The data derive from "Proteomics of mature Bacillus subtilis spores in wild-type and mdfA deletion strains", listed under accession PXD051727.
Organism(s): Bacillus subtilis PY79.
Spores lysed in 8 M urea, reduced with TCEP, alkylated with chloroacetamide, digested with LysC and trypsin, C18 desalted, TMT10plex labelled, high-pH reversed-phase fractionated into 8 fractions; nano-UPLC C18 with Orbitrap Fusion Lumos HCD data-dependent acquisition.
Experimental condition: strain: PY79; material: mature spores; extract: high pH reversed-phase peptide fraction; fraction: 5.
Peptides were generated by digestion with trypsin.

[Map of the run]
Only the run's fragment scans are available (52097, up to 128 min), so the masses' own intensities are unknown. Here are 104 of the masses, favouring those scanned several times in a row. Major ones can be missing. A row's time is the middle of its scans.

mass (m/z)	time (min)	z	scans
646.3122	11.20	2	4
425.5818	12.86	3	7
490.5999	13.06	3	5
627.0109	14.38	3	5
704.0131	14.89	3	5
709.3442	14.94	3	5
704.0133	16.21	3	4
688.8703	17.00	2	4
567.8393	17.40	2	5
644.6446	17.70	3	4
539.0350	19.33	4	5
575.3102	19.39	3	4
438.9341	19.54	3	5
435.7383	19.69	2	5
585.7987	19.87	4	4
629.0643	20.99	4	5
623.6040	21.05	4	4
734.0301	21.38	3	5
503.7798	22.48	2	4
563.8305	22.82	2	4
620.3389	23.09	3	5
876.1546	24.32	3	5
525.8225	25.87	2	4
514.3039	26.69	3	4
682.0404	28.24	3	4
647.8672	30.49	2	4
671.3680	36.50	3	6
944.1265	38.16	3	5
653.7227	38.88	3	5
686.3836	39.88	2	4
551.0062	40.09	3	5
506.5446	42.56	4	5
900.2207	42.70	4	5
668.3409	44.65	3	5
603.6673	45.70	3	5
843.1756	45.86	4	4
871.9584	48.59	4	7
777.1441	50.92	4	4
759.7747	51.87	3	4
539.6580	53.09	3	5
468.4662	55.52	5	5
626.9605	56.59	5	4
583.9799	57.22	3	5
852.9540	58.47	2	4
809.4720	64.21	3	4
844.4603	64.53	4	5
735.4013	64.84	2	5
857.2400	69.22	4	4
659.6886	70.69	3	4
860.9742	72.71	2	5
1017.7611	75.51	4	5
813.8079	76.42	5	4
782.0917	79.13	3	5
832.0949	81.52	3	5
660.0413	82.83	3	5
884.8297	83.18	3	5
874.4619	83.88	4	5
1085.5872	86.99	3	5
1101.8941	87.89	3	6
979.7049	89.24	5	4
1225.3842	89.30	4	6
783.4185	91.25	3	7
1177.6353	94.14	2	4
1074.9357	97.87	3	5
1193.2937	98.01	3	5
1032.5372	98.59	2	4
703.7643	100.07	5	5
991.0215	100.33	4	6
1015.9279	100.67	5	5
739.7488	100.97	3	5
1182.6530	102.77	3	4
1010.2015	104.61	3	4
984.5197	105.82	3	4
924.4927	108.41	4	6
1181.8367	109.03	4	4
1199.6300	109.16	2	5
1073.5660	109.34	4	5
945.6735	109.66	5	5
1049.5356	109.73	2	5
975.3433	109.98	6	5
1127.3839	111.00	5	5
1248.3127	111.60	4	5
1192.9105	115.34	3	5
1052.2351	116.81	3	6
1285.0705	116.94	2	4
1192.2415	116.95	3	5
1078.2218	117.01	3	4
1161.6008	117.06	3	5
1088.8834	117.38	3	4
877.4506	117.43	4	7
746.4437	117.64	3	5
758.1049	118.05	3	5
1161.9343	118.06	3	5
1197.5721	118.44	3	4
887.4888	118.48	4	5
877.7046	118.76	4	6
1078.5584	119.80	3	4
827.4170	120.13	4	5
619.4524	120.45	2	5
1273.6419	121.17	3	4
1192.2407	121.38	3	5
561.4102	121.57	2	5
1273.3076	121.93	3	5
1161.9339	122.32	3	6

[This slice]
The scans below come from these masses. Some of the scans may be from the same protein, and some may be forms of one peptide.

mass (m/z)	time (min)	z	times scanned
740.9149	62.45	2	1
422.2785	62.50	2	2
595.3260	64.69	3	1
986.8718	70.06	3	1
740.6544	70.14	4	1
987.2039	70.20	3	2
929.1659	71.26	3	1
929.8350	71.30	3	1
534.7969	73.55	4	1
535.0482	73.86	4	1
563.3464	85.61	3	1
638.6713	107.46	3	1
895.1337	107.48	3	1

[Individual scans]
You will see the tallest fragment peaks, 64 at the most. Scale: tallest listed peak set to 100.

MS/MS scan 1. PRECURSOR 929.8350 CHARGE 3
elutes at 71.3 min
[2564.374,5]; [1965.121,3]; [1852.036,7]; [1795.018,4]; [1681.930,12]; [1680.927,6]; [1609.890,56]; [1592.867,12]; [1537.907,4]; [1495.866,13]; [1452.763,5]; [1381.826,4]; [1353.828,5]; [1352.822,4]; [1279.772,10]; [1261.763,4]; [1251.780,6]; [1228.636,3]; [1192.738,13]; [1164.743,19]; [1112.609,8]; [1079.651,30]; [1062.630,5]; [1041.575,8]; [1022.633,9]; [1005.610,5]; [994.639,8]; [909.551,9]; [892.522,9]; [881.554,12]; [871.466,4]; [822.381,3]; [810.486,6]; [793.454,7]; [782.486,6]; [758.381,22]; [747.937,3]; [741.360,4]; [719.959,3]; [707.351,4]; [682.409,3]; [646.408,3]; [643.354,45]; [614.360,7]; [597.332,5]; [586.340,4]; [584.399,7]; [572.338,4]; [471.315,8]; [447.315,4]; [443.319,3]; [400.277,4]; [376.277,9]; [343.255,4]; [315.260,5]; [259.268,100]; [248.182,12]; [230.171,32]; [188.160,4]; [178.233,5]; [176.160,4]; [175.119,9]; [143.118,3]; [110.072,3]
Possible peptides:
1. [TMT6plex]-NNRPVVLGISTNDALGLN[Deamidated]GTNLM[Oxidation]R with an M+2 precursor (0.90)
From: Dipicolinate synthase subunit B (dpaB, Q04810)
Peak labels:
[2564.374,5] [n/a]; [1965.121,3] [n/a]; [1852.036,7] [n/a]; [1795.018,4] [n/a]; [1681.930,12] [b14+ 13C]; [1680.927,6] [b14+]; [1609.890,56] [b13+]; [1592.867,12] [b13-NH3+]; [1537.907,4] [n/a]; [1495.866,13] [n/a]; [1452.763,5] [n/a]; [1381.826,4] [n/a]; [1353.828,5] [n/a]; [1352.822,4] [n/a]; [1279.772,10] [b10+]; [1261.763,4] [b10-H2O+]; [1251.780,6] [a10+]; [1228.636,3] [n/a]; [1192.738,13] [b9+]; [1164.743,19] [a9+]; [1112.609,8] [y11-CH4SO+]; [1079.651,30] [b8+]; [1062.630,5] [b8-NH3+]; [1041.575,8] [y10-CH4SO+]; [1022.633,9] [b7+]; [1005.610,5] [b7-NH3+]; [994.639,8] [a7+]; [909.551,9] [b6+]; [892.522,9] [b6-NH3+]; [881.554,12] [a6+]; [871.466,4] [y8-CH4SO+]; [822.381,3] [y7+]; [810.486,6] [b5+]; [793.454,7] [b5-NH3+]; [782.486,6] [a5+]; [758.381,22] [y7-CH4SO+]; [747.937,3] [b12++]; [741.360,4] [n/a]; [719.959,3] [n/a]; [707.351,4] [y6+]; [682.409,3] [n/a]; [646.408,3] [n/a]; [643.354,45] [y6-CH4SO+]; [614.360,7] [b3+]; [597.332,5] [b3-NH3+]; [586.340,4] [n/a]; [584.399,7] [n/a]; [572.338,4] [n/a]; [471.315,8] [n/a]; [447.315,4] [n/a]; [443.319,3] [n/a]; [400.277,4] [n/a]; [376.277,9] [n/a]; [343.255,4] [n/a]; [315.260,5] [n/a]; [259.268,100] [n/a]; [248.182,12] [n/a]; [230.171,32] [whole tag]; [188.160,4] [n/a]; [178.233,5] [n/a]; [176.160,4] [n/a]; [175.119,9] [y1+]; [143.118,3] [n/a]; [110.072,3] [n/a]

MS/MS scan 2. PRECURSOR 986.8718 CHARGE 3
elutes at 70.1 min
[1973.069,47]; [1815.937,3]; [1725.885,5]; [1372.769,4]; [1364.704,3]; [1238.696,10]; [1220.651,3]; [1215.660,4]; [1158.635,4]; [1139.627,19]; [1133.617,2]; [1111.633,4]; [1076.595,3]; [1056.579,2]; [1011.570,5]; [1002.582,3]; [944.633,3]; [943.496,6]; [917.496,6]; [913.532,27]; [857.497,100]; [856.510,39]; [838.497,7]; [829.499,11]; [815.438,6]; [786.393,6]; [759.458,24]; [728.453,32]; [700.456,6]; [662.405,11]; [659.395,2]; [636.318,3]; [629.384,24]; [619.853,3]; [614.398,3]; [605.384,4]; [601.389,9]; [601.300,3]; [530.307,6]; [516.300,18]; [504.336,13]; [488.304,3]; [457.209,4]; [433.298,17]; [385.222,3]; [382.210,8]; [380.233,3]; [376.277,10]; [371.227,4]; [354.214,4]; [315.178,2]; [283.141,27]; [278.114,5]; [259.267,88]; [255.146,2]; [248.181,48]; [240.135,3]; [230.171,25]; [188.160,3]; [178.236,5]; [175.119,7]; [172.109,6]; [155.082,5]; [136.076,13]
Possible peptides:
1. [TMT6plex]-TGQIVEPGQVIGSVGSSGYGPPGTAGK[TMT6plex] (0.99)
From: L-Ala--D-Glu endopeptidase (lytH, O32130)
Peak labels:
[1973.069,47] [n/a]; [1815.937,3] [n/a]; [1725.885,5] [n/a]; [1372.769,4] [n/a]; [1364.704,3] [y13+]; [1238.696,10] [b10+]; [1220.651,3] [y11+]; [1215.660,4] [n/a]; [1158.635,4] [n/a]; [1139.627,19] [b9+]; [1133.617,2] [y10+]; [1111.633,4] [a9+]; [1076.595,3] [y9+]; [1056.579,2] [n/a]; [1011.570,5] [b8+]; [1002.582,3] [n/a]; [944.633,3] [n/a]; [943.496,6] [n/a]; [917.496,6] [n/a]; [913.532,27] [y8+]; [857.497,100] [b6+]; [856.510,39] [y7+]; [838.497,7] [y7-H2O+]; [829.499,11] [a6+]; [815.438,6] [n/a]; [786.393,6] [n/a]; [759.458,24] [y6+]; [728.453,32] [b5+]; [700.456,6] [a5+]; [662.405,11] [y5+]; [659.395,2] [n/a]; [636.318,3] [n/a]; [629.384,24] [b4+]; [619.853,3] [n/a]; [614.398,3] [n/a]; [605.384,4] [y4+]; [601.389,9] [a4+]; [601.300,3] [n/a]; [530.307,6] [n/a]; [516.300,18] [b3+]; [504.336,13] [y3+]; [488.304,3] [a3+]; [457.209,4] [n/a]; [433.298,17] [y2+]; [385.222,3] [n/a]; [382.210,8] [int PGQV]; [380.233,3] [y6++]; [376.277,10] [y1+]; [371.227,4] [y6-H2O++]; [354.214,4] [n/a]; [315.178,2] [n/a]; [283.141,27] [int PGQ]; [278.114,5] [int GYG]; [259.267,88] [n/a]; [255.146,2] [n/a]; [248.181,48] [n/a]; [240.135,3] [n/a]; [230.171,25] [whole tag]; [188.160,3] [n/a]; [178.236,5] [n/a]; [175.119,7] [n/a]; [172.109,6] [n/a]; [155.082,5] [int PG]; [136.076,13] [immonium Y]

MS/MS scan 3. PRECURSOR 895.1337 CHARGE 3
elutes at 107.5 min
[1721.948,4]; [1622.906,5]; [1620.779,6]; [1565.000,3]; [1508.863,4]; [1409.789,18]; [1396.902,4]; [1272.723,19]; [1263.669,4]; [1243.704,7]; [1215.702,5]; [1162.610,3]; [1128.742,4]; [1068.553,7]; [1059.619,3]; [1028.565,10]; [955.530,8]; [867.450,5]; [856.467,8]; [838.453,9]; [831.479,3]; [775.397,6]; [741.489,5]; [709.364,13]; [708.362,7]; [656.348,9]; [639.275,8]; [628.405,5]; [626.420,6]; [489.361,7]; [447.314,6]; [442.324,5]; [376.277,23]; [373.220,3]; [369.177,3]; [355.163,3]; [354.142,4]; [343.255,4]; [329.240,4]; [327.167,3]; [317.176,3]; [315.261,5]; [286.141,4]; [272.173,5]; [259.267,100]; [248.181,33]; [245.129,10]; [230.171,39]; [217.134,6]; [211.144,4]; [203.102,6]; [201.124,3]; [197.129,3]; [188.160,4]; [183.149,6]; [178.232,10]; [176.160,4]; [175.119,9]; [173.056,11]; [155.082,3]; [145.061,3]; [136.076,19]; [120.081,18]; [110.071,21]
Possible peptides:
1. [TMT6plex]-VPDDISVIGFDDIGFSQYITPR (0.90)
From: Probable HTH-type transcriptional repressor ExuR (exuR, Q9JMQ1)
Peak labels:
[1721.948,4] [n/a]; [1622.906,5] [n/a]; [1620.779,6] [n/a]; [1565.000,3] [n/a]; [1508.863,4] [n/a]; [1409.789,18] [n/a]; [1396.902,4] [n/a]; [1272.723,19] [b10+]; [1263.669,4] [n/a]; [1243.704,7] [n/a]; [1215.702,5] [n/a]; [1162.610,3] [n/a]; [1128.742,4] [n/a]; [1068.553,7] [y9+]; [1059.619,3] [n/a]; [1028.565,10] [n/a]; [955.530,8] [b7+]; [867.450,5] [n/a]; [856.467,8] [b6+]; [838.453,9] [b6-H2O+]; [831.479,3] [n/a]; [775.397,6] [n/a]; [741.489,5] [n/a]; [709.364,13] [n/a]; [708.362,7] [n/a]; [656.348,9] [b4+]; [639.275,8] [n/a]; [628.405,5] [n/a]; [626.420,6] [n/a]; [489.361,7] [n/a]; [447.314,6] [n/a]; [442.324,5] [n/a]; [376.277,23] [n/a]; [373.220,3] [y3+]; [369.177,3] [n/a]; [355.163,3] [n/a]; [354.142,4] [n/a]; [343.255,4] [n/a]; [329.240,4] [b1+]; [327.167,3] [n/a]; [317.176,3] [n/a]; [315.261,5] [n/a]; [286.141,4] [n/a]; [272.173,5] [y2+]; [259.267,100] [n/a]; [248.181,33] [n/a]; [245.129,10] [n/a]; [230.171,39] [whole tag]; [217.134,6] [n/a]; [211.144,4] [n/a]; [203.102,6] [n/a]; [201.124,3] [n/a]; [197.129,3] [n/a]; [188.160,4] [n/a]; [183.149,6] [n/a]; [178.232,10] [n/a]; [176.160,4] [n/a]; [175.119,9] [y1+]; [173.056,11] [n/a]; [155.082,3] [n/a]; [145.061,3] [n/a]; [136.076,19] [immonium Y]; [120.081,18] [immonium F]; [110.071,21] [n/a]
Likely co-fragmented peptide: [TMT6plex]-LVWLGDDYAALNTNEDGVVYFNIHHIK[TMT6plex] (4+), giving y1+ 376.277, b2+ 442.324, y2+ 489.361, y3+ 626.420, b3+ 628.405, b4+ 741.489, b7+ 1028.565

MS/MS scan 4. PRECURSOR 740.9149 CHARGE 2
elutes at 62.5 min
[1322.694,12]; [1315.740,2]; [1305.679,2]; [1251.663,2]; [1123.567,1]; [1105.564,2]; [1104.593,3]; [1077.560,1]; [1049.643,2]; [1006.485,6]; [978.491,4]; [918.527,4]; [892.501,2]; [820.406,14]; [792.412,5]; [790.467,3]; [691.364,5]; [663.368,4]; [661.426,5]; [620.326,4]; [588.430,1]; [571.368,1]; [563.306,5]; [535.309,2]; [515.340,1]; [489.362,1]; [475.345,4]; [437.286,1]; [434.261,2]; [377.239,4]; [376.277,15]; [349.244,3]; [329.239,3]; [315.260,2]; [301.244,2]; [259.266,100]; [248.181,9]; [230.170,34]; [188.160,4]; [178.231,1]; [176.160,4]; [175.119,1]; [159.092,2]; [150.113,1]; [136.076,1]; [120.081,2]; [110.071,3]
Possible peptides:
1. [TMT6plex]-FGEGAEWVK[TMT6plex] (0.99)
From: Dipicolinate synthase subunit B (dpaB, Q04810)
Peak labels:
[1322.694,12] [n/a]; [1315.740,2] [n/a]; [1305.679,2] [n/a]; [1251.663,2] [n/a]; [1123.567,1] [n/a]; [1105.564,2] [b8+]; [1104.593,3] [y8+]; [1077.560,1] [a8+]; [1049.643,2] [n/a]; [1006.485,6] [b7+]; [978.491,4] [a7+]; [918.527,4] [y6+]; [892.501,2] [n/a]; [820.406,14] [b6+]; [792.412,5] [a6+]; [790.467,3] [y4+]; [691.364,5] [b5+]; [663.368,4] [a5+]; [661.426,5] [y3+]; [620.326,4] [b4+]; [588.430,1] [n/a]; [571.368,1] [n/a]; [563.306,5] [b3+]; [535.309,2] [a3+]; [515.340,1] [n/a]; [489.362,1] [n/a]; [475.345,4] [y2+]; [437.286,1] [n/a]; [434.261,2] [b2+]; [377.239,4] [b1+]; [376.277,15] [y1+]; [349.244,3] [a1+]; [329.239,3] [n/a]; [315.260,2] [n/a]; [301.244,2] [n/a]; [259.266,100] [n/a]; [248.181,9] [n/a]; [230.170,34] [whole tag]; [188.160,4] [n/a]; [178.231,1] [n/a]; [176.160,4] [n/a]; [175.119,1] [n/a]; [159.092,2] [immonium W]; [150.113,1] [n/a]; [136.076,1] [n/a]; [120.081,2] [immonium F]; [110.071,3] [n/a]

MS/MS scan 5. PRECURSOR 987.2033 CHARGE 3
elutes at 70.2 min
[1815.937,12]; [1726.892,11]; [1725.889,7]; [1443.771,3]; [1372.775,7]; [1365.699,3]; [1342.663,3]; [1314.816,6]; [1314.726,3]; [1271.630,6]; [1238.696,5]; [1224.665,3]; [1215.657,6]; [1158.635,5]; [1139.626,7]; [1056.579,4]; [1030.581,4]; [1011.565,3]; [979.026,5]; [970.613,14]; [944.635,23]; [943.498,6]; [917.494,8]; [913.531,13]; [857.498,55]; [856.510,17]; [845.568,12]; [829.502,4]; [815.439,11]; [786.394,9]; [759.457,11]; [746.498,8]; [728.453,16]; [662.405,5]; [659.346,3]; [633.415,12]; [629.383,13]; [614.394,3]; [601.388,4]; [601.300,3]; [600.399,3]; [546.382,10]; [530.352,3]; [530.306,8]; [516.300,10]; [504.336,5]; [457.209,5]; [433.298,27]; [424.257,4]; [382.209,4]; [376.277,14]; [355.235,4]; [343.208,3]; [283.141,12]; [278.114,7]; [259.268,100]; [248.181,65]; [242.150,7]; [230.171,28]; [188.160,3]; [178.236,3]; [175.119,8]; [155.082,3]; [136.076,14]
Possible peptides:
1. [TMT6plex]-TGQIVEPGQVIGSVGSSGYGPPGTAGK[TMT6plex] with an M+1 precursor (0.99)
From: L-Ala--D-Glu endopeptidase (lytH, O32130)
Peak labels:
[1815.937,12] [n/a]; [1726.892,11] [n/a]; [1725.889,7] [n/a]; [1443.771,3] [n/a]; [1372.775,7] [n/a]; [1365.699,3] [n/a]; [1342.663,3] [n/a]; [1314.816,6] [n/a]; [1314.726,3] [n/a]; [1271.630,6] [n/a]; [1238.696,5] [b10+]; [1224.665,3] [n/a]; [1215.657,6] [n/a]; [1158.635,5] [n/a]; [1139.626,7] [b9+]; [1056.579,4] [n/a]; [1030.581,4] [n/a]; [1011.565,3] [b8+]; [979.026,5] [n/a]; [970.613,14] [n/a]; [944.635,23] [n/a]; [943.498,6] [n/a]; [917.494,8] [n/a]; [913.531,13] [y8+]; [857.498,55] [b6+]; [856.510,17] [y7+]; [845.568,12] [n/a]; [829.502,4] [a6+]; [815.439,11] [n/a]; [786.394,9] [n/a]; [759.457,11] [y6+]; [746.498,8] [n/a]; [728.453,16] [b5+]; [662.405,5] [y5+]; [659.346,3] [n/a]; [633.415,12] [n/a]; [629.383,13] [b4+]; [614.394,3] [n/a]; [601.388,4] [a4+]; [601.300,3] [n/a]; [600.399,3] [n/a]; [546.382,10] [n/a]; [530.352,3] [n/a]; [530.306,8] [n/a]; [516.300,10] [b3+]; [504.336,5] [y3+]; [457.209,5] [n/a]; [433.298,27] [y2+]; [424.257,4] [n/a]; [382.209,4] [int PGQV]; [376.277,14] [y1+]; [355.235,4] [n/a]; [343.208,3] [n/a]; [283.141,12] [int PGQ]; [278.114,7] [int GYG]; [259.268,100] [n/a]; [248.181,65] [n/a]; [242.150,7] [n/a]; [230.171,28] [whole tag]; [188.160,3] [n/a]; [178.236,3] [n/a]; [175.119,8] [n/a]; [155.082,3] [n/a]; [136.076,14] [immonium Y]

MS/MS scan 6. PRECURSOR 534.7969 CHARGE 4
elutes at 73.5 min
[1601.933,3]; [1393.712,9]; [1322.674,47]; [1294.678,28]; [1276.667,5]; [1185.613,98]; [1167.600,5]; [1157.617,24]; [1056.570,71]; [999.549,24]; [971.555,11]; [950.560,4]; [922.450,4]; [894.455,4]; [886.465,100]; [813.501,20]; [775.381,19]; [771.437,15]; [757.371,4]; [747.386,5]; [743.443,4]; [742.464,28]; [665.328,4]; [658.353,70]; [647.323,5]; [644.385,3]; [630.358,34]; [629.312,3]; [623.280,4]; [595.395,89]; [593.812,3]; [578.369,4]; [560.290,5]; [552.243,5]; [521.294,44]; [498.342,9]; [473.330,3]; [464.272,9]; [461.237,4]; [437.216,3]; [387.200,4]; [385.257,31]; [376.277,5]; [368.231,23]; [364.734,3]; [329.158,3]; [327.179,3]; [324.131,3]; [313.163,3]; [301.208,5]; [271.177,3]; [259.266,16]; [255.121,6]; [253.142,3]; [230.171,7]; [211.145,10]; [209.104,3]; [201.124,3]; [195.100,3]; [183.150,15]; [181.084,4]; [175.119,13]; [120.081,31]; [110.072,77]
Possible peptides:
1. [TMT6plex]-AYGHIDLGEHAFPLPIR with an M+1 precursor (0.99)
From: L-Ala--D-Glu endopeptidase (lytH, O32130)
Peak labels:
[1601.933,3] [n/a]; [1393.712,9] [b11+]; [1322.674,47] [b10+]; [1294.678,28] [a10+]; [1276.667,5] [n/a]; [1185.613,98] [b9+]; [1167.600,5] [b9-H2O+]; [1157.617,24] [a9+]; [1056.570,71] [b8+]; [999.549,24] [b7+]; [971.555,11] [a7+]; [950.560,4] [y8+]; [922.450,4] [n/a]; [894.455,4] [n/a]; [886.465,100] [b6+]; [813.501,20] [y7+]; [775.381,19] [n/a]; [771.437,15] [b5+]; [757.371,4] [n/a]; [747.386,5] [n/a]; [743.443,4] [a5+]; [742.464,28] [y6+]; [665.328,4] [n/a]; [658.353,70] [b4+]; [647.323,5] [n/a]; [644.385,3] [n/a]; [630.358,34] [a4+]; [629.312,3] [n/a]; [623.280,4] [n/a]; [595.395,89] [y5+]; [593.812,3] [n/a]; [578.369,4] [y5-NH3+]; [560.290,5] [n/a]; [552.243,5] [n/a]; [521.294,44] [b3+]; [498.342,9] [y4+]; [473.330,3] [n/a]; [464.272,9] [b2+]; [461.237,4] [n/a]; [437.216,3] [int LGEH]; [387.200,4] [n/a]; [385.257,31] [y3+]; [376.277,5] [n/a]; [368.231,23] [y3-NH3+]; [364.734,3] [n/a]; [329.158,3] [n/a]; [327.179,3] [n/a]; [324.131,3] [int GEH]; [313.163,3] [n/a]; [301.208,5] [b1+]; [271.177,3] [y2-NH3+]; [259.266,16] [n/a]; [255.121,6] [n/a]; [253.142,3] [n/a]; [230.171,7] [whole tag]; [211.145,10] [int PL]; [209.104,3] [int HA]; [201.124,3] [n/a]; [195.100,3] [n/a]; [183.150,15] [int PL-CO]; [181.084,4] [n/a]; [175.119,13] [y1+]; [120.081,31] [immonium F]; [110.072,77] [immonium H]

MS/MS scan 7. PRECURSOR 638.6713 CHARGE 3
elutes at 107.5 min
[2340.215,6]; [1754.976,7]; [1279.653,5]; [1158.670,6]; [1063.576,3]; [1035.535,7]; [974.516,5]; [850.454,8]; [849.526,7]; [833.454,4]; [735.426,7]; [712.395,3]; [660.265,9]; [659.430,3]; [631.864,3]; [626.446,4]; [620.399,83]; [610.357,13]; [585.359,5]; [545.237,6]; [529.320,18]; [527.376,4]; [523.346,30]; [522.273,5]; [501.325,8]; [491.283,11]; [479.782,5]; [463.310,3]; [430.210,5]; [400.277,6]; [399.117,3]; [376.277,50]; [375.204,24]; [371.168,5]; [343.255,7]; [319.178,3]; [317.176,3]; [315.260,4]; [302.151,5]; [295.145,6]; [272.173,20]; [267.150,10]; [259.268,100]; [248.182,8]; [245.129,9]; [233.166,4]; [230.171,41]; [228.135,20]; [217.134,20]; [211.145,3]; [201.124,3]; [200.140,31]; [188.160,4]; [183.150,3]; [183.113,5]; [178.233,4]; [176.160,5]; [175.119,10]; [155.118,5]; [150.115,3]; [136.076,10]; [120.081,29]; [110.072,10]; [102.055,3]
Possible peptides:
1. NIFFIPFGQDDPFK[TMT6plex] (0.99)
From: Dipicolinate synthase subunit B (dpaB, Q04810)
Peak labels:
[2340.215,6] [n/a]; [1754.976,7] [n/a]; [1279.653,5] [y9+]; [1158.670,6] [n/a]; [1063.576,3] [n/a]; [1035.535,7] [y7+]; [974.516,5] [n/a]; [850.454,8] [y5+]; [849.526,7] [n/a]; [833.454,4] [n/a]; [735.426,7] [y4+]; [712.395,3] [n/a]; [660.265,9] [int PFGQDD]; [659.430,3] [n/a]; [631.864,3] [n/a]; [626.446,4] [n/a]; [620.399,83] [y3+]; [610.357,13] [n/a]; [585.359,5] [n/a]; [545.237,6] [int PFGQD]; [529.320,18] [n/a]; [527.376,4] [n/a]; [523.346,30] [y2+]; [522.273,5] [b4+]; [501.325,8] [n/a]; [491.283,11] [n/a]; [479.782,5] [n/a]; [463.310,3] [n/a]; [430.210,5] [int PFGQ]; [400.277,6] [n/a]; [399.117,3] [n/a]; [376.277,50] [y1+]; [375.204,24] [b3+]; [371.168,5] [n/a]; [343.255,7] [n/a]; [319.178,3] [n/a]; [317.176,3] [n/a]; [315.260,4] [n/a]; [302.151,5] [int PFG]; [295.145,6] [n/a]; [272.173,20] [n/a]; [267.150,10] [n/a]; [259.268,100] [n/a]; [248.182,8] [n/a]; [245.129,9] [n/a]; [233.166,4] [n/a]; [230.171,41] [whole tag]; [228.135,20] [b2+]; [217.134,20] [n/a]; [211.145,3] [n/a]; [201.124,3] [n/a]; [200.140,31] [a2+]; [188.160,4] [n/a]; [183.150,3] [n/a]; [183.113,5] [n/a]; [178.233,4] [n/a]; [176.160,5] [n/a]; [175.119,10] [n/a]; [155.118,5] [n/a]; [150.115,3] [n/a]; [136.076,10] [n/a]; [120.081,29] [immonium F]; [110.072,10] [n/a]; [102.055,3] [n/a]

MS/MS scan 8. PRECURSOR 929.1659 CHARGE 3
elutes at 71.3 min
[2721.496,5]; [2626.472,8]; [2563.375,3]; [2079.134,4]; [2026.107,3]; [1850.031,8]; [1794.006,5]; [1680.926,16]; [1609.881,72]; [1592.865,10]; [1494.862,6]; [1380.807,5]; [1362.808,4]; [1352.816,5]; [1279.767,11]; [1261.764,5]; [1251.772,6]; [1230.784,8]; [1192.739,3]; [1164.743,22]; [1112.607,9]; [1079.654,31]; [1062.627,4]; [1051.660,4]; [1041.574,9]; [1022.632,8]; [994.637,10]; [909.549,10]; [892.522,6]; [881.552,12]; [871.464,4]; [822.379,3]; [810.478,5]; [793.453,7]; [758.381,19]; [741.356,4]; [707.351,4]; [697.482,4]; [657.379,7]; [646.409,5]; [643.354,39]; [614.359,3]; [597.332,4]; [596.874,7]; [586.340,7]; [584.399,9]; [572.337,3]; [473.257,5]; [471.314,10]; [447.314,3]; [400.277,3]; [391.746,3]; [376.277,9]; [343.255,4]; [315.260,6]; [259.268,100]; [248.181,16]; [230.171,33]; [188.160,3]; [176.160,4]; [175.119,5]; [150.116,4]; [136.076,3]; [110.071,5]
Possible peptides:
1. [TMT6plex]-NNRPVVLGISTNDALGLN[Deamidated]GTNLM[Oxidation]R (0.98)
From: Dipicolinate synthase subunit B (dpaB, Q04810)
Peak labels:
[2721.496,5] [n/a]; [2626.472,8] [n/a]; [2563.375,3] [n/a]; [2079.134,4] [b18+]; [2026.107,3] [n/a]; [1850.031,8] [n/a]; [1794.006,5] [b15+]; [1680.926,16] [b14+]; [1609.881,72] [b13+]; [1592.865,10] [b13-NH3+]; [1494.862,6] [b12+]; [1380.807,5] [b11+]; [1362.808,4] [b11-H2O+]; [1352.816,5] [a11+]; [1279.767,11] [b10+]; [1261.764,5] [b10-H2O+]; [1251.772,6] [a10+]; [1230.784,8] [n/a]; [1192.739,3] [b9+]; [1164.743,22] [a9+]; [1112.607,9] [y11-CH4SO+]; [1079.654,31] [b8+]; [1062.627,4] [b8-NH3+]; [1051.660,4] [a8+]; [1041.574,9] [y10-CH4SO+]; [1022.632,8] [b7+]; [994.637,10] [a7+]; [909.549,10] [b6+]; [892.522,6] [b6-NH3+]; [881.552,12] [a6+]; [871.464,4] [y8-CH4SO+]; [822.379,3] [y7+]; [810.478,5] [b5+]; [793.453,7] [b5-NH3+]; [758.381,19] [y7-CH4SO+]; [741.356,4] [n/a]; [707.351,4] [y6+]; [697.482,4] [n/a]; [657.379,7] [n/a]; [646.409,5] [n/a]; [643.354,39] [y6-CH4SO+]; [614.359,3] [b3+]; [597.332,4] [b3-NH3+]; [596.874,7] [b9++]; [586.340,7] [n/a]; [584.399,9] [n/a]; [572.337,3] [n/a]; [473.257,5] [n/a]; [471.314,10] [n/a]; [447.314,3] [n/a]; [400.277,3] [n/a]; [391.746,3] [n/a]; [376.277,9] [n/a]; [343.255,4] [n/a]; [315.260,6] [n/a]; [259.268,100] [n/a]; [248.181,16] [n/a]; [230.171,33] [whole tag]; [188.160,3] [n/a]; [176.160,4] [n/a]; [175.119,5] [y1+]; [150.116,4] [n/a]; [136.076,3] [n/a]; [110.071,5] [n/a]

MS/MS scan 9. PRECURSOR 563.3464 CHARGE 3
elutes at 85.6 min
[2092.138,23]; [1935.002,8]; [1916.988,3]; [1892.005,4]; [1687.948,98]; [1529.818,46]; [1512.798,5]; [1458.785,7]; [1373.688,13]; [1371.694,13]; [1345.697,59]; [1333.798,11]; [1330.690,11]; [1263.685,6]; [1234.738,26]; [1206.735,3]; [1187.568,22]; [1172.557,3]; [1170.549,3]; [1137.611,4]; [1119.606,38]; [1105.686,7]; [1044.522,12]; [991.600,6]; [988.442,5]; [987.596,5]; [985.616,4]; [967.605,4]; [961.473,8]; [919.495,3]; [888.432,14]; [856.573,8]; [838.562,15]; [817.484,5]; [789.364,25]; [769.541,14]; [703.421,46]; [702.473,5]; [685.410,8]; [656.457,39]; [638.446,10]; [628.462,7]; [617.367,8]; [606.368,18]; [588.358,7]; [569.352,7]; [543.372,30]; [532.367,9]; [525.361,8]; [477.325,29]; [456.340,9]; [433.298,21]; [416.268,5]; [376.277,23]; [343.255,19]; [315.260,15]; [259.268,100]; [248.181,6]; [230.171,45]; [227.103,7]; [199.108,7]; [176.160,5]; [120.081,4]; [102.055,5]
Possible peptides:
1. [TMT6plex]-LLSLISEPETK[TMT6plex] (0.99)
From: Probable HTH-type transcriptional repressor ExuR (exuR, Q9JMQ1)
Peak labels:
[2092.138,23] [n/a]; [1935.002,8] [n/a]; [1916.988,3] [n/a]; [1892.005,4] [n/a]; [1687.948,98] [n/a]; [1529.818,46] [n/a]; [1512.798,5] [n/a]; [1458.785,7] [n/a]; [1373.688,13] [n/a]; [1371.694,13] [n/a]; [1345.697,59] [n/a]; [1333.798,11] [n/a]; [1330.690,11] [n/a]; [1263.685,6] [n/a]; [1234.738,26] [n/a]; [1206.735,3] [n/a]; [1187.568,22] [n/a]; [1172.557,3] [n/a]; [1170.549,3] [n/a]; [1137.611,4] [n/a]; [1119.606,38] [n/a]; [1105.686,7] [n/a]; [1044.522,12] [n/a]; [991.600,6] [n/a]; [988.442,5] [n/a]; [987.596,5] [n/a]; [985.616,4] [b7+]; [967.605,4] [b7-H2O+]; [961.473,8] [n/a]; [919.495,3] [y6+]; [888.432,14] [n/a]; [856.573,8] [b6+]; [838.562,15] [b6-H2O+]; [817.484,5] [n/a]; [789.364,25] [n/a]; [769.541,14] [b5+]; [703.421,46] [y4+]; [702.473,5] [n/a]; [685.410,8] [y4-H2O+]; [656.457,39] [b4+]; [638.446,10] [b4-H2O+]; [628.462,7] [a4+]; [617.367,8] [n/a]; [606.368,18] [y3+]; [588.358,7] [y3-H2O+]; [569.352,7] [n/a]; [543.372,30] [b3+]; [532.367,9] [n/a]; [525.361,8] [b3-H2O+]; [477.325,29] [y2+]; [456.340,9] [b2+]; [433.298,21] [n/a]; [416.268,5] [n/a]; [376.277,23] [y1+]; [343.255,19] [b1+]; [315.260,15] [a1+]; [259.268,100] [n/a]; [248.181,6] [n/a]; [230.171,45] [whole tag]; [227.103,7] [n/a]; [199.108,7] [n/a]; [176.160,5] [n/a]; [120.081,4] [n/a]; [102.055,5] [immonium E]

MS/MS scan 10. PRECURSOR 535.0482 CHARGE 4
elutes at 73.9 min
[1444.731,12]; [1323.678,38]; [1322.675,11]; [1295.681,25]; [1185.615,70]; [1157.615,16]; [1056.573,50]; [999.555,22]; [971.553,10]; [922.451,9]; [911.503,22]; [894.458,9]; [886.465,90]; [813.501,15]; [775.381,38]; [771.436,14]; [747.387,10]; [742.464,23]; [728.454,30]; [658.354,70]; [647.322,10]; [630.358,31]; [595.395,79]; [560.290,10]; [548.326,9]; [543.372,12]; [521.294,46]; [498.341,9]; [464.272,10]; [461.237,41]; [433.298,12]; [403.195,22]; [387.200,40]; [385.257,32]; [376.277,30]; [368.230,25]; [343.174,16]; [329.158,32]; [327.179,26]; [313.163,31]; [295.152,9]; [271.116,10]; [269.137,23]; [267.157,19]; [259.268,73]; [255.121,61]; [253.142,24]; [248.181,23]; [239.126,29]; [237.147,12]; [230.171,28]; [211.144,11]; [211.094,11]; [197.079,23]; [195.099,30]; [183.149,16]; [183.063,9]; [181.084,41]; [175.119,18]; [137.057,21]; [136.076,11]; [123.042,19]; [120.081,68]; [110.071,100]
Possible peptides:
1. [TMT6plex]-AYGHIDLGEHAFPLPIR with an M+2 precursor (0.99)
From: L-Ala--D-Glu endopeptidase (lytH, O32130)
Peak labels:
[1444.731,12] [n/a]; [1323.678,38] [b10+ 13C]; [1322.675,11] [b10+]; [1295.681,25] [n/a]; [1185.615,70] [b9+]; [1157.615,16] [a9+]; [1056.573,50] [b8+]; [999.555,22] [b7+]; [971.553,10] [a7+]; [922.451,9] [n/a]; [911.503,22] [n/a]; [894.458,9] [n/a]; [886.465,90] [b6+]; [813.501,15] [y7+]; [775.381,38] [n/a]; [771.436,14] [b5+]; [747.387,10] [n/a]; [742.464,23] [y6+]; [728.454,30] [n/a]; [658.354,70] [b4+]; [647.322,10] [n/a]; [630.358,31] [a4+]; [595.395,79] [y5+]; [560.290,10] [n/a]; [548.326,9] [n/a]; [543.372,12] [n/a]; [521.294,46] [b3+]; [498.341,9] [y4+]; [464.272,10] [b2+]; [461.237,41] [n/a]; [433.298,12] [n/a]; [403.195,22] [n/a]; [387.200,40] [n/a]; [385.257,32] [y3+]; [376.277,30] [n/a]; [368.230,25] [y3-NH3+]; [343.174,16] [n/a]; [329.158,32] [n/a]; [327.179,26] [n/a]; [313.163,31] [n/a]; [295.152,9] [n/a]; [271.116,10] [n/a]; [269.137,23] [n/a]; [267.157,19] [n/a]; [259.268,73] [n/a]; [255.121,61] [n/a]; [253.142,24] [n/a]; [248.181,23] [n/a]; [239.126,29] [n/a]; [237.147,12] [n/a]; [230.171,28] [whole tag]; [211.144,11] [int PL]; [211.094,11] [n/a]; [197.079,23] [n/a]; [195.099,30] [n/a]; [183.149,16] [int PL-CO]; [183.063,9] [n/a]; [181.084,41] [n/a]; [175.119,18] [y1+]; [137.057,21] [n/a]; [136.076,11] [immonium Y]; [123.042,19] [n/a]; [120.081,68] [immonium F]; [110.071,100] [immonium H]

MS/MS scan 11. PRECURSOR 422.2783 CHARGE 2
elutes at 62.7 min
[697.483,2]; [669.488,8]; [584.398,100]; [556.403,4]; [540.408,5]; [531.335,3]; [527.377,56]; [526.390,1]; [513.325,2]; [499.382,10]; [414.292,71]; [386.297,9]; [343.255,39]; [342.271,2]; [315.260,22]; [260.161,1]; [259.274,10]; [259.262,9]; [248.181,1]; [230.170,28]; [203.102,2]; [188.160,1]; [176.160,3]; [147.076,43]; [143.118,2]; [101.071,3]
Possible peptides: not identified

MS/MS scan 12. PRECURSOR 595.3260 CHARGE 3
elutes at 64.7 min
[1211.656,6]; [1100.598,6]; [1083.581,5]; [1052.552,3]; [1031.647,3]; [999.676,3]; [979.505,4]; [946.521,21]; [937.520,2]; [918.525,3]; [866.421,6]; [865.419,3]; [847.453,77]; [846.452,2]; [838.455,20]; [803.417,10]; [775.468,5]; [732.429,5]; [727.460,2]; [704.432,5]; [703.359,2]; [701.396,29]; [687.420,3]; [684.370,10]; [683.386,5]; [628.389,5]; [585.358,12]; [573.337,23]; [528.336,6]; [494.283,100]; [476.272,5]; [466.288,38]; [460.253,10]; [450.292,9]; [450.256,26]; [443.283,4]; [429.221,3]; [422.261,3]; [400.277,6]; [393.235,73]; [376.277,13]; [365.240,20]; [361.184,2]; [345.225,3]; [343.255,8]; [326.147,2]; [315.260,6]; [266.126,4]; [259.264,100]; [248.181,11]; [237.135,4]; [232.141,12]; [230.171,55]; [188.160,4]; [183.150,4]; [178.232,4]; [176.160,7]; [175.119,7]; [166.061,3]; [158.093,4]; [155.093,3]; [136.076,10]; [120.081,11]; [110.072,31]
Possible peptides:
1. [TMT6plex]-IGQGFDVHQLVEGR (0.99)
From: 2-C-methyl-D-erythritol 2,4-cyclodiphosphate synthase (ispF, Q06756)
Peak labels:
[1211.656,6] [n/a]; [1100.598,6] [n/a]; [1083.581,5] [b8+]; [1052.552,3] [y9+]; [1031.647,3] [n/a]; [999.676,3] [n/a]; [979.505,4] [n/a]; [946.521,21] [b7+]; [937.520,2] [y8+]; [918.525,3] [a7+]; [866.421,6] [n/a]; [865.419,3] [n/a]; [847.453,77] [b6+]; [846.452,2] [n/a]; [838.455,20] [y7+]; [803.417,10] [n/a]; [775.468,5] [n/a]; [732.429,5] [b5+]; [727.460,2] [n/a]; [704.432,5] [a5+]; [703.359,2] [n/a]; [701.396,29] [y6+]; [687.420,3] [n/a]; [684.370,10] [y6-NH3+]; [683.386,5] [y6-H2O+]; [628.389,5] [n/a]; [585.358,12] [b4+]; [573.337,23] [y5+]; [528.336,6] [b3+]; [494.283,100] [n/a]; [476.272,5] [n/a]; [466.288,38] [n/a]; [460.253,10] [y4+]; [450.292,9] [n/a]; [450.256,26] [n/a]; [443.283,4] [n/a]; [429.221,3] [n/a]; [422.261,3] [n/a]; [400.277,6] [b2+]; [393.235,73] [n/a]; [376.277,13] [n/a]; [365.240,20] [n/a]; [361.184,2] [y3+]; [345.225,3] [n/a]; [343.255,8] [b1+]; [326.147,2] [n/a]; [315.260,6] [a1+]; [266.126,4] [n/a]; [259.264,100] [n/a]; [248.181,11] [n/a]; [237.135,4] [n/a]; [232.141,12] [y2+]; [230.171,55] [whole tag]; [188.160,4] [n/a]; [183.150,4] [n/a]; [178.232,4] [n/a]; [176.160,7] [n/a]; [175.119,7] [y1+]; [166.061,3] [n/a]; [158.093,4] [y1-NH3+]; [155.093,3] [n/a]; [136.076,10] [n/a]; [120.081,11] [immonium F]; [110.072,31] [immonium H]

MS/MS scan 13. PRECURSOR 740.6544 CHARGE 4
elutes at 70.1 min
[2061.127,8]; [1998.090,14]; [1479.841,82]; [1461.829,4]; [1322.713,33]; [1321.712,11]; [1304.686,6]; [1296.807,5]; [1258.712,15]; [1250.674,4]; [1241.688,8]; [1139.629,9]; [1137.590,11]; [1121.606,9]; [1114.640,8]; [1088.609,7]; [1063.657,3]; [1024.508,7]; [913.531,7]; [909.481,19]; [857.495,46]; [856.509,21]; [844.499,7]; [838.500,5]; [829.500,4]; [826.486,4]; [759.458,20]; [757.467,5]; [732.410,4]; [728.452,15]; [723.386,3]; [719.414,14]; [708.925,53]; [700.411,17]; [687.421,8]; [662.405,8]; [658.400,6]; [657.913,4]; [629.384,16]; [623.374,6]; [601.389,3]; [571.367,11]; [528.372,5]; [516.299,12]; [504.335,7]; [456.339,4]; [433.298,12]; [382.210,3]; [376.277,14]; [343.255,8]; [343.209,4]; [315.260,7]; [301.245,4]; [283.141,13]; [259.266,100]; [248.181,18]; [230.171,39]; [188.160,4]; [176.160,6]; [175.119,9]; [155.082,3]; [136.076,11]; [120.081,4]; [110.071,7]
Possible peptides:
1. [TMT6plex]-TGQIVEPGQVIGSVGSSGYGPPGTAGK[TMT6plex] with an M+1 precursor (0.90)
From: L-Ala--D-Glu endopeptidase (lytH, O32130)
Peak labels:
[2061.127,8] [n/a]; [1998.090,14] [n/a]; [1479.841,82] [n/a]; [1461.829,4] [n/a]; [1322.713,33] [n/a]; [1321.712,11] [n/a]; [1304.686,6] [n/a]; [1296.807,5] [n/a]; [1258.712,15] [n/a]; [1250.674,4] [n/a]; [1241.688,8] [n/a]; [1139.629,9] [b9+]; [1137.590,11] [n/a]; [1121.606,9] [n/a]; [1114.640,8] [n/a]; [1088.609,7] [n/a]; [1063.657,3] [n/a]; [1024.508,7] [n/a]; [913.531,7] [y8+]; [909.481,19] [n/a]; [857.495,46] [b6+]; [856.509,21] [y7+]; [844.499,7] [n/a]; [838.500,5] [y7-H2O+]; [829.500,4] [a6+]; [826.486,4] [n/a]; [759.458,20] [y6+]; [757.467,5] [n/a]; [732.410,4] [n/a]; [728.452,15] [b5+]; [723.386,3] [y14-H2O++]; [719.414,14] [n/a]; [708.925,53] [n/a]; [700.411,17] [n/a]; [687.421,8] [n/a]; [662.405,8] [y5+]; [658.400,6] [n/a]; [657.913,4] [n/a]; [629.384,16] [b4+]; [623.374,6] [n/a]; [601.389,3] [a4+]; [571.367,11] [n/a]; [528.372,5] [n/a]; [516.299,12] [b3+]; [504.335,7] [y3+]; [456.339,4] [n/a]; [433.298,12] [y2+]; [382.210,3] [int PGQV]; [376.277,14] [y1+]; [343.255,8] [n/a]; [343.209,4] [n/a]; [315.260,7] [n/a]; [301.245,4] [n/a]; [283.141,13] [int PGQ]; [259.266,100] [n/a]; [248.181,18] [n/a]; [230.171,39] [whole tag]; [188.160,4] [n/a]; [176.160,6] [n/a]; [175.119,9] [n/a]; [155.082,3] [n/a]; [136.076,11] [immonium Y]; [120.081,4] [n/a]; [110.071,7] [n/a]

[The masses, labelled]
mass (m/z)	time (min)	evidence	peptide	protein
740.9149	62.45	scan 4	[TMT6plex]-FGEGAEWVK[TMT6plex]	dpaB
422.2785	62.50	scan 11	not assigned	-
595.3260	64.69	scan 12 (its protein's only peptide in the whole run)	[TMT6plex]-IGQGFDVHQLVEGR	ispF (rests on one peptide)
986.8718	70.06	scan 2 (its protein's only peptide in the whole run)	[TMT6plex]-TGQIVEPGQVIGSVGSSGYGPPGTAGK[TMT6plex]	lytH (rests on one peptide)
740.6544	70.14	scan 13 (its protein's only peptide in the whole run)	[TMT6plex]-TGQIVEPGQVIGSVGSSGYGPPGTAGK[TMT6plex] with an M+1 precursor	lytH (rests on one peptide)
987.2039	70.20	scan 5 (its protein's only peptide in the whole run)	[TMT6plex]-TGQIVEPGQVIGSVGSSGYGPPGTAGK[TMT6plex] with an M+1 precursor	lytH (rests on one peptide)
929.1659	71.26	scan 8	[TMT6plex]-NNRPVVLGISTNDALGLN[Deamidated]GTNLM[Oxidation]R	dpaB
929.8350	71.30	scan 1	[TMT6plex]-NNRPVVLGISTNDALGLN[Deamidated]GTNLM[Oxidation]R with an M+2 precursor	dpaB
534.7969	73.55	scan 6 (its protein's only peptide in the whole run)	[TMT6plex]-AYGHIDLGEHAFPLPIR with an M+1 precursor	lytH (rests on one peptide)
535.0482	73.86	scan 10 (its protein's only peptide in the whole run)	[TMT6plex]-AYGHIDLGEHAFPLPIR with an M+2 precursor	lytH (rests on one peptide)
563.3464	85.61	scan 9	[TMT6plex]-LLSLISEPETK[TMT6plex]	exuR
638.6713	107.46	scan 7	NIFFIPFGQDDPFK[TMT6plex]	dpaB
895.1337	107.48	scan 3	[TMT6plex]-VPDDISVIGFDDIGFSQYITPR	exuR

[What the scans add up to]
- Scans 1, 4, 7 and 8: 3 peptides of Dipicolinate synthase subunit B (dpaB, Q04810). These scans cover residues 52-60, 121-144 and 150-163 of its 200 residues.
- Scans 2, 5, 6, 10 and 13: 2 peptides of L-Ala--D-Glu endopeptidase (lytH, O32130). These scans cover residues 167-183 and 262-288 of its 326 residues.
- Scans 3 and 9: 2 peptides of Probable HTH-type transcriptional repressor ExuR (exuR, Q9JMQ1). These scans cover residues 262-283 and 302-312 of its 333 residues.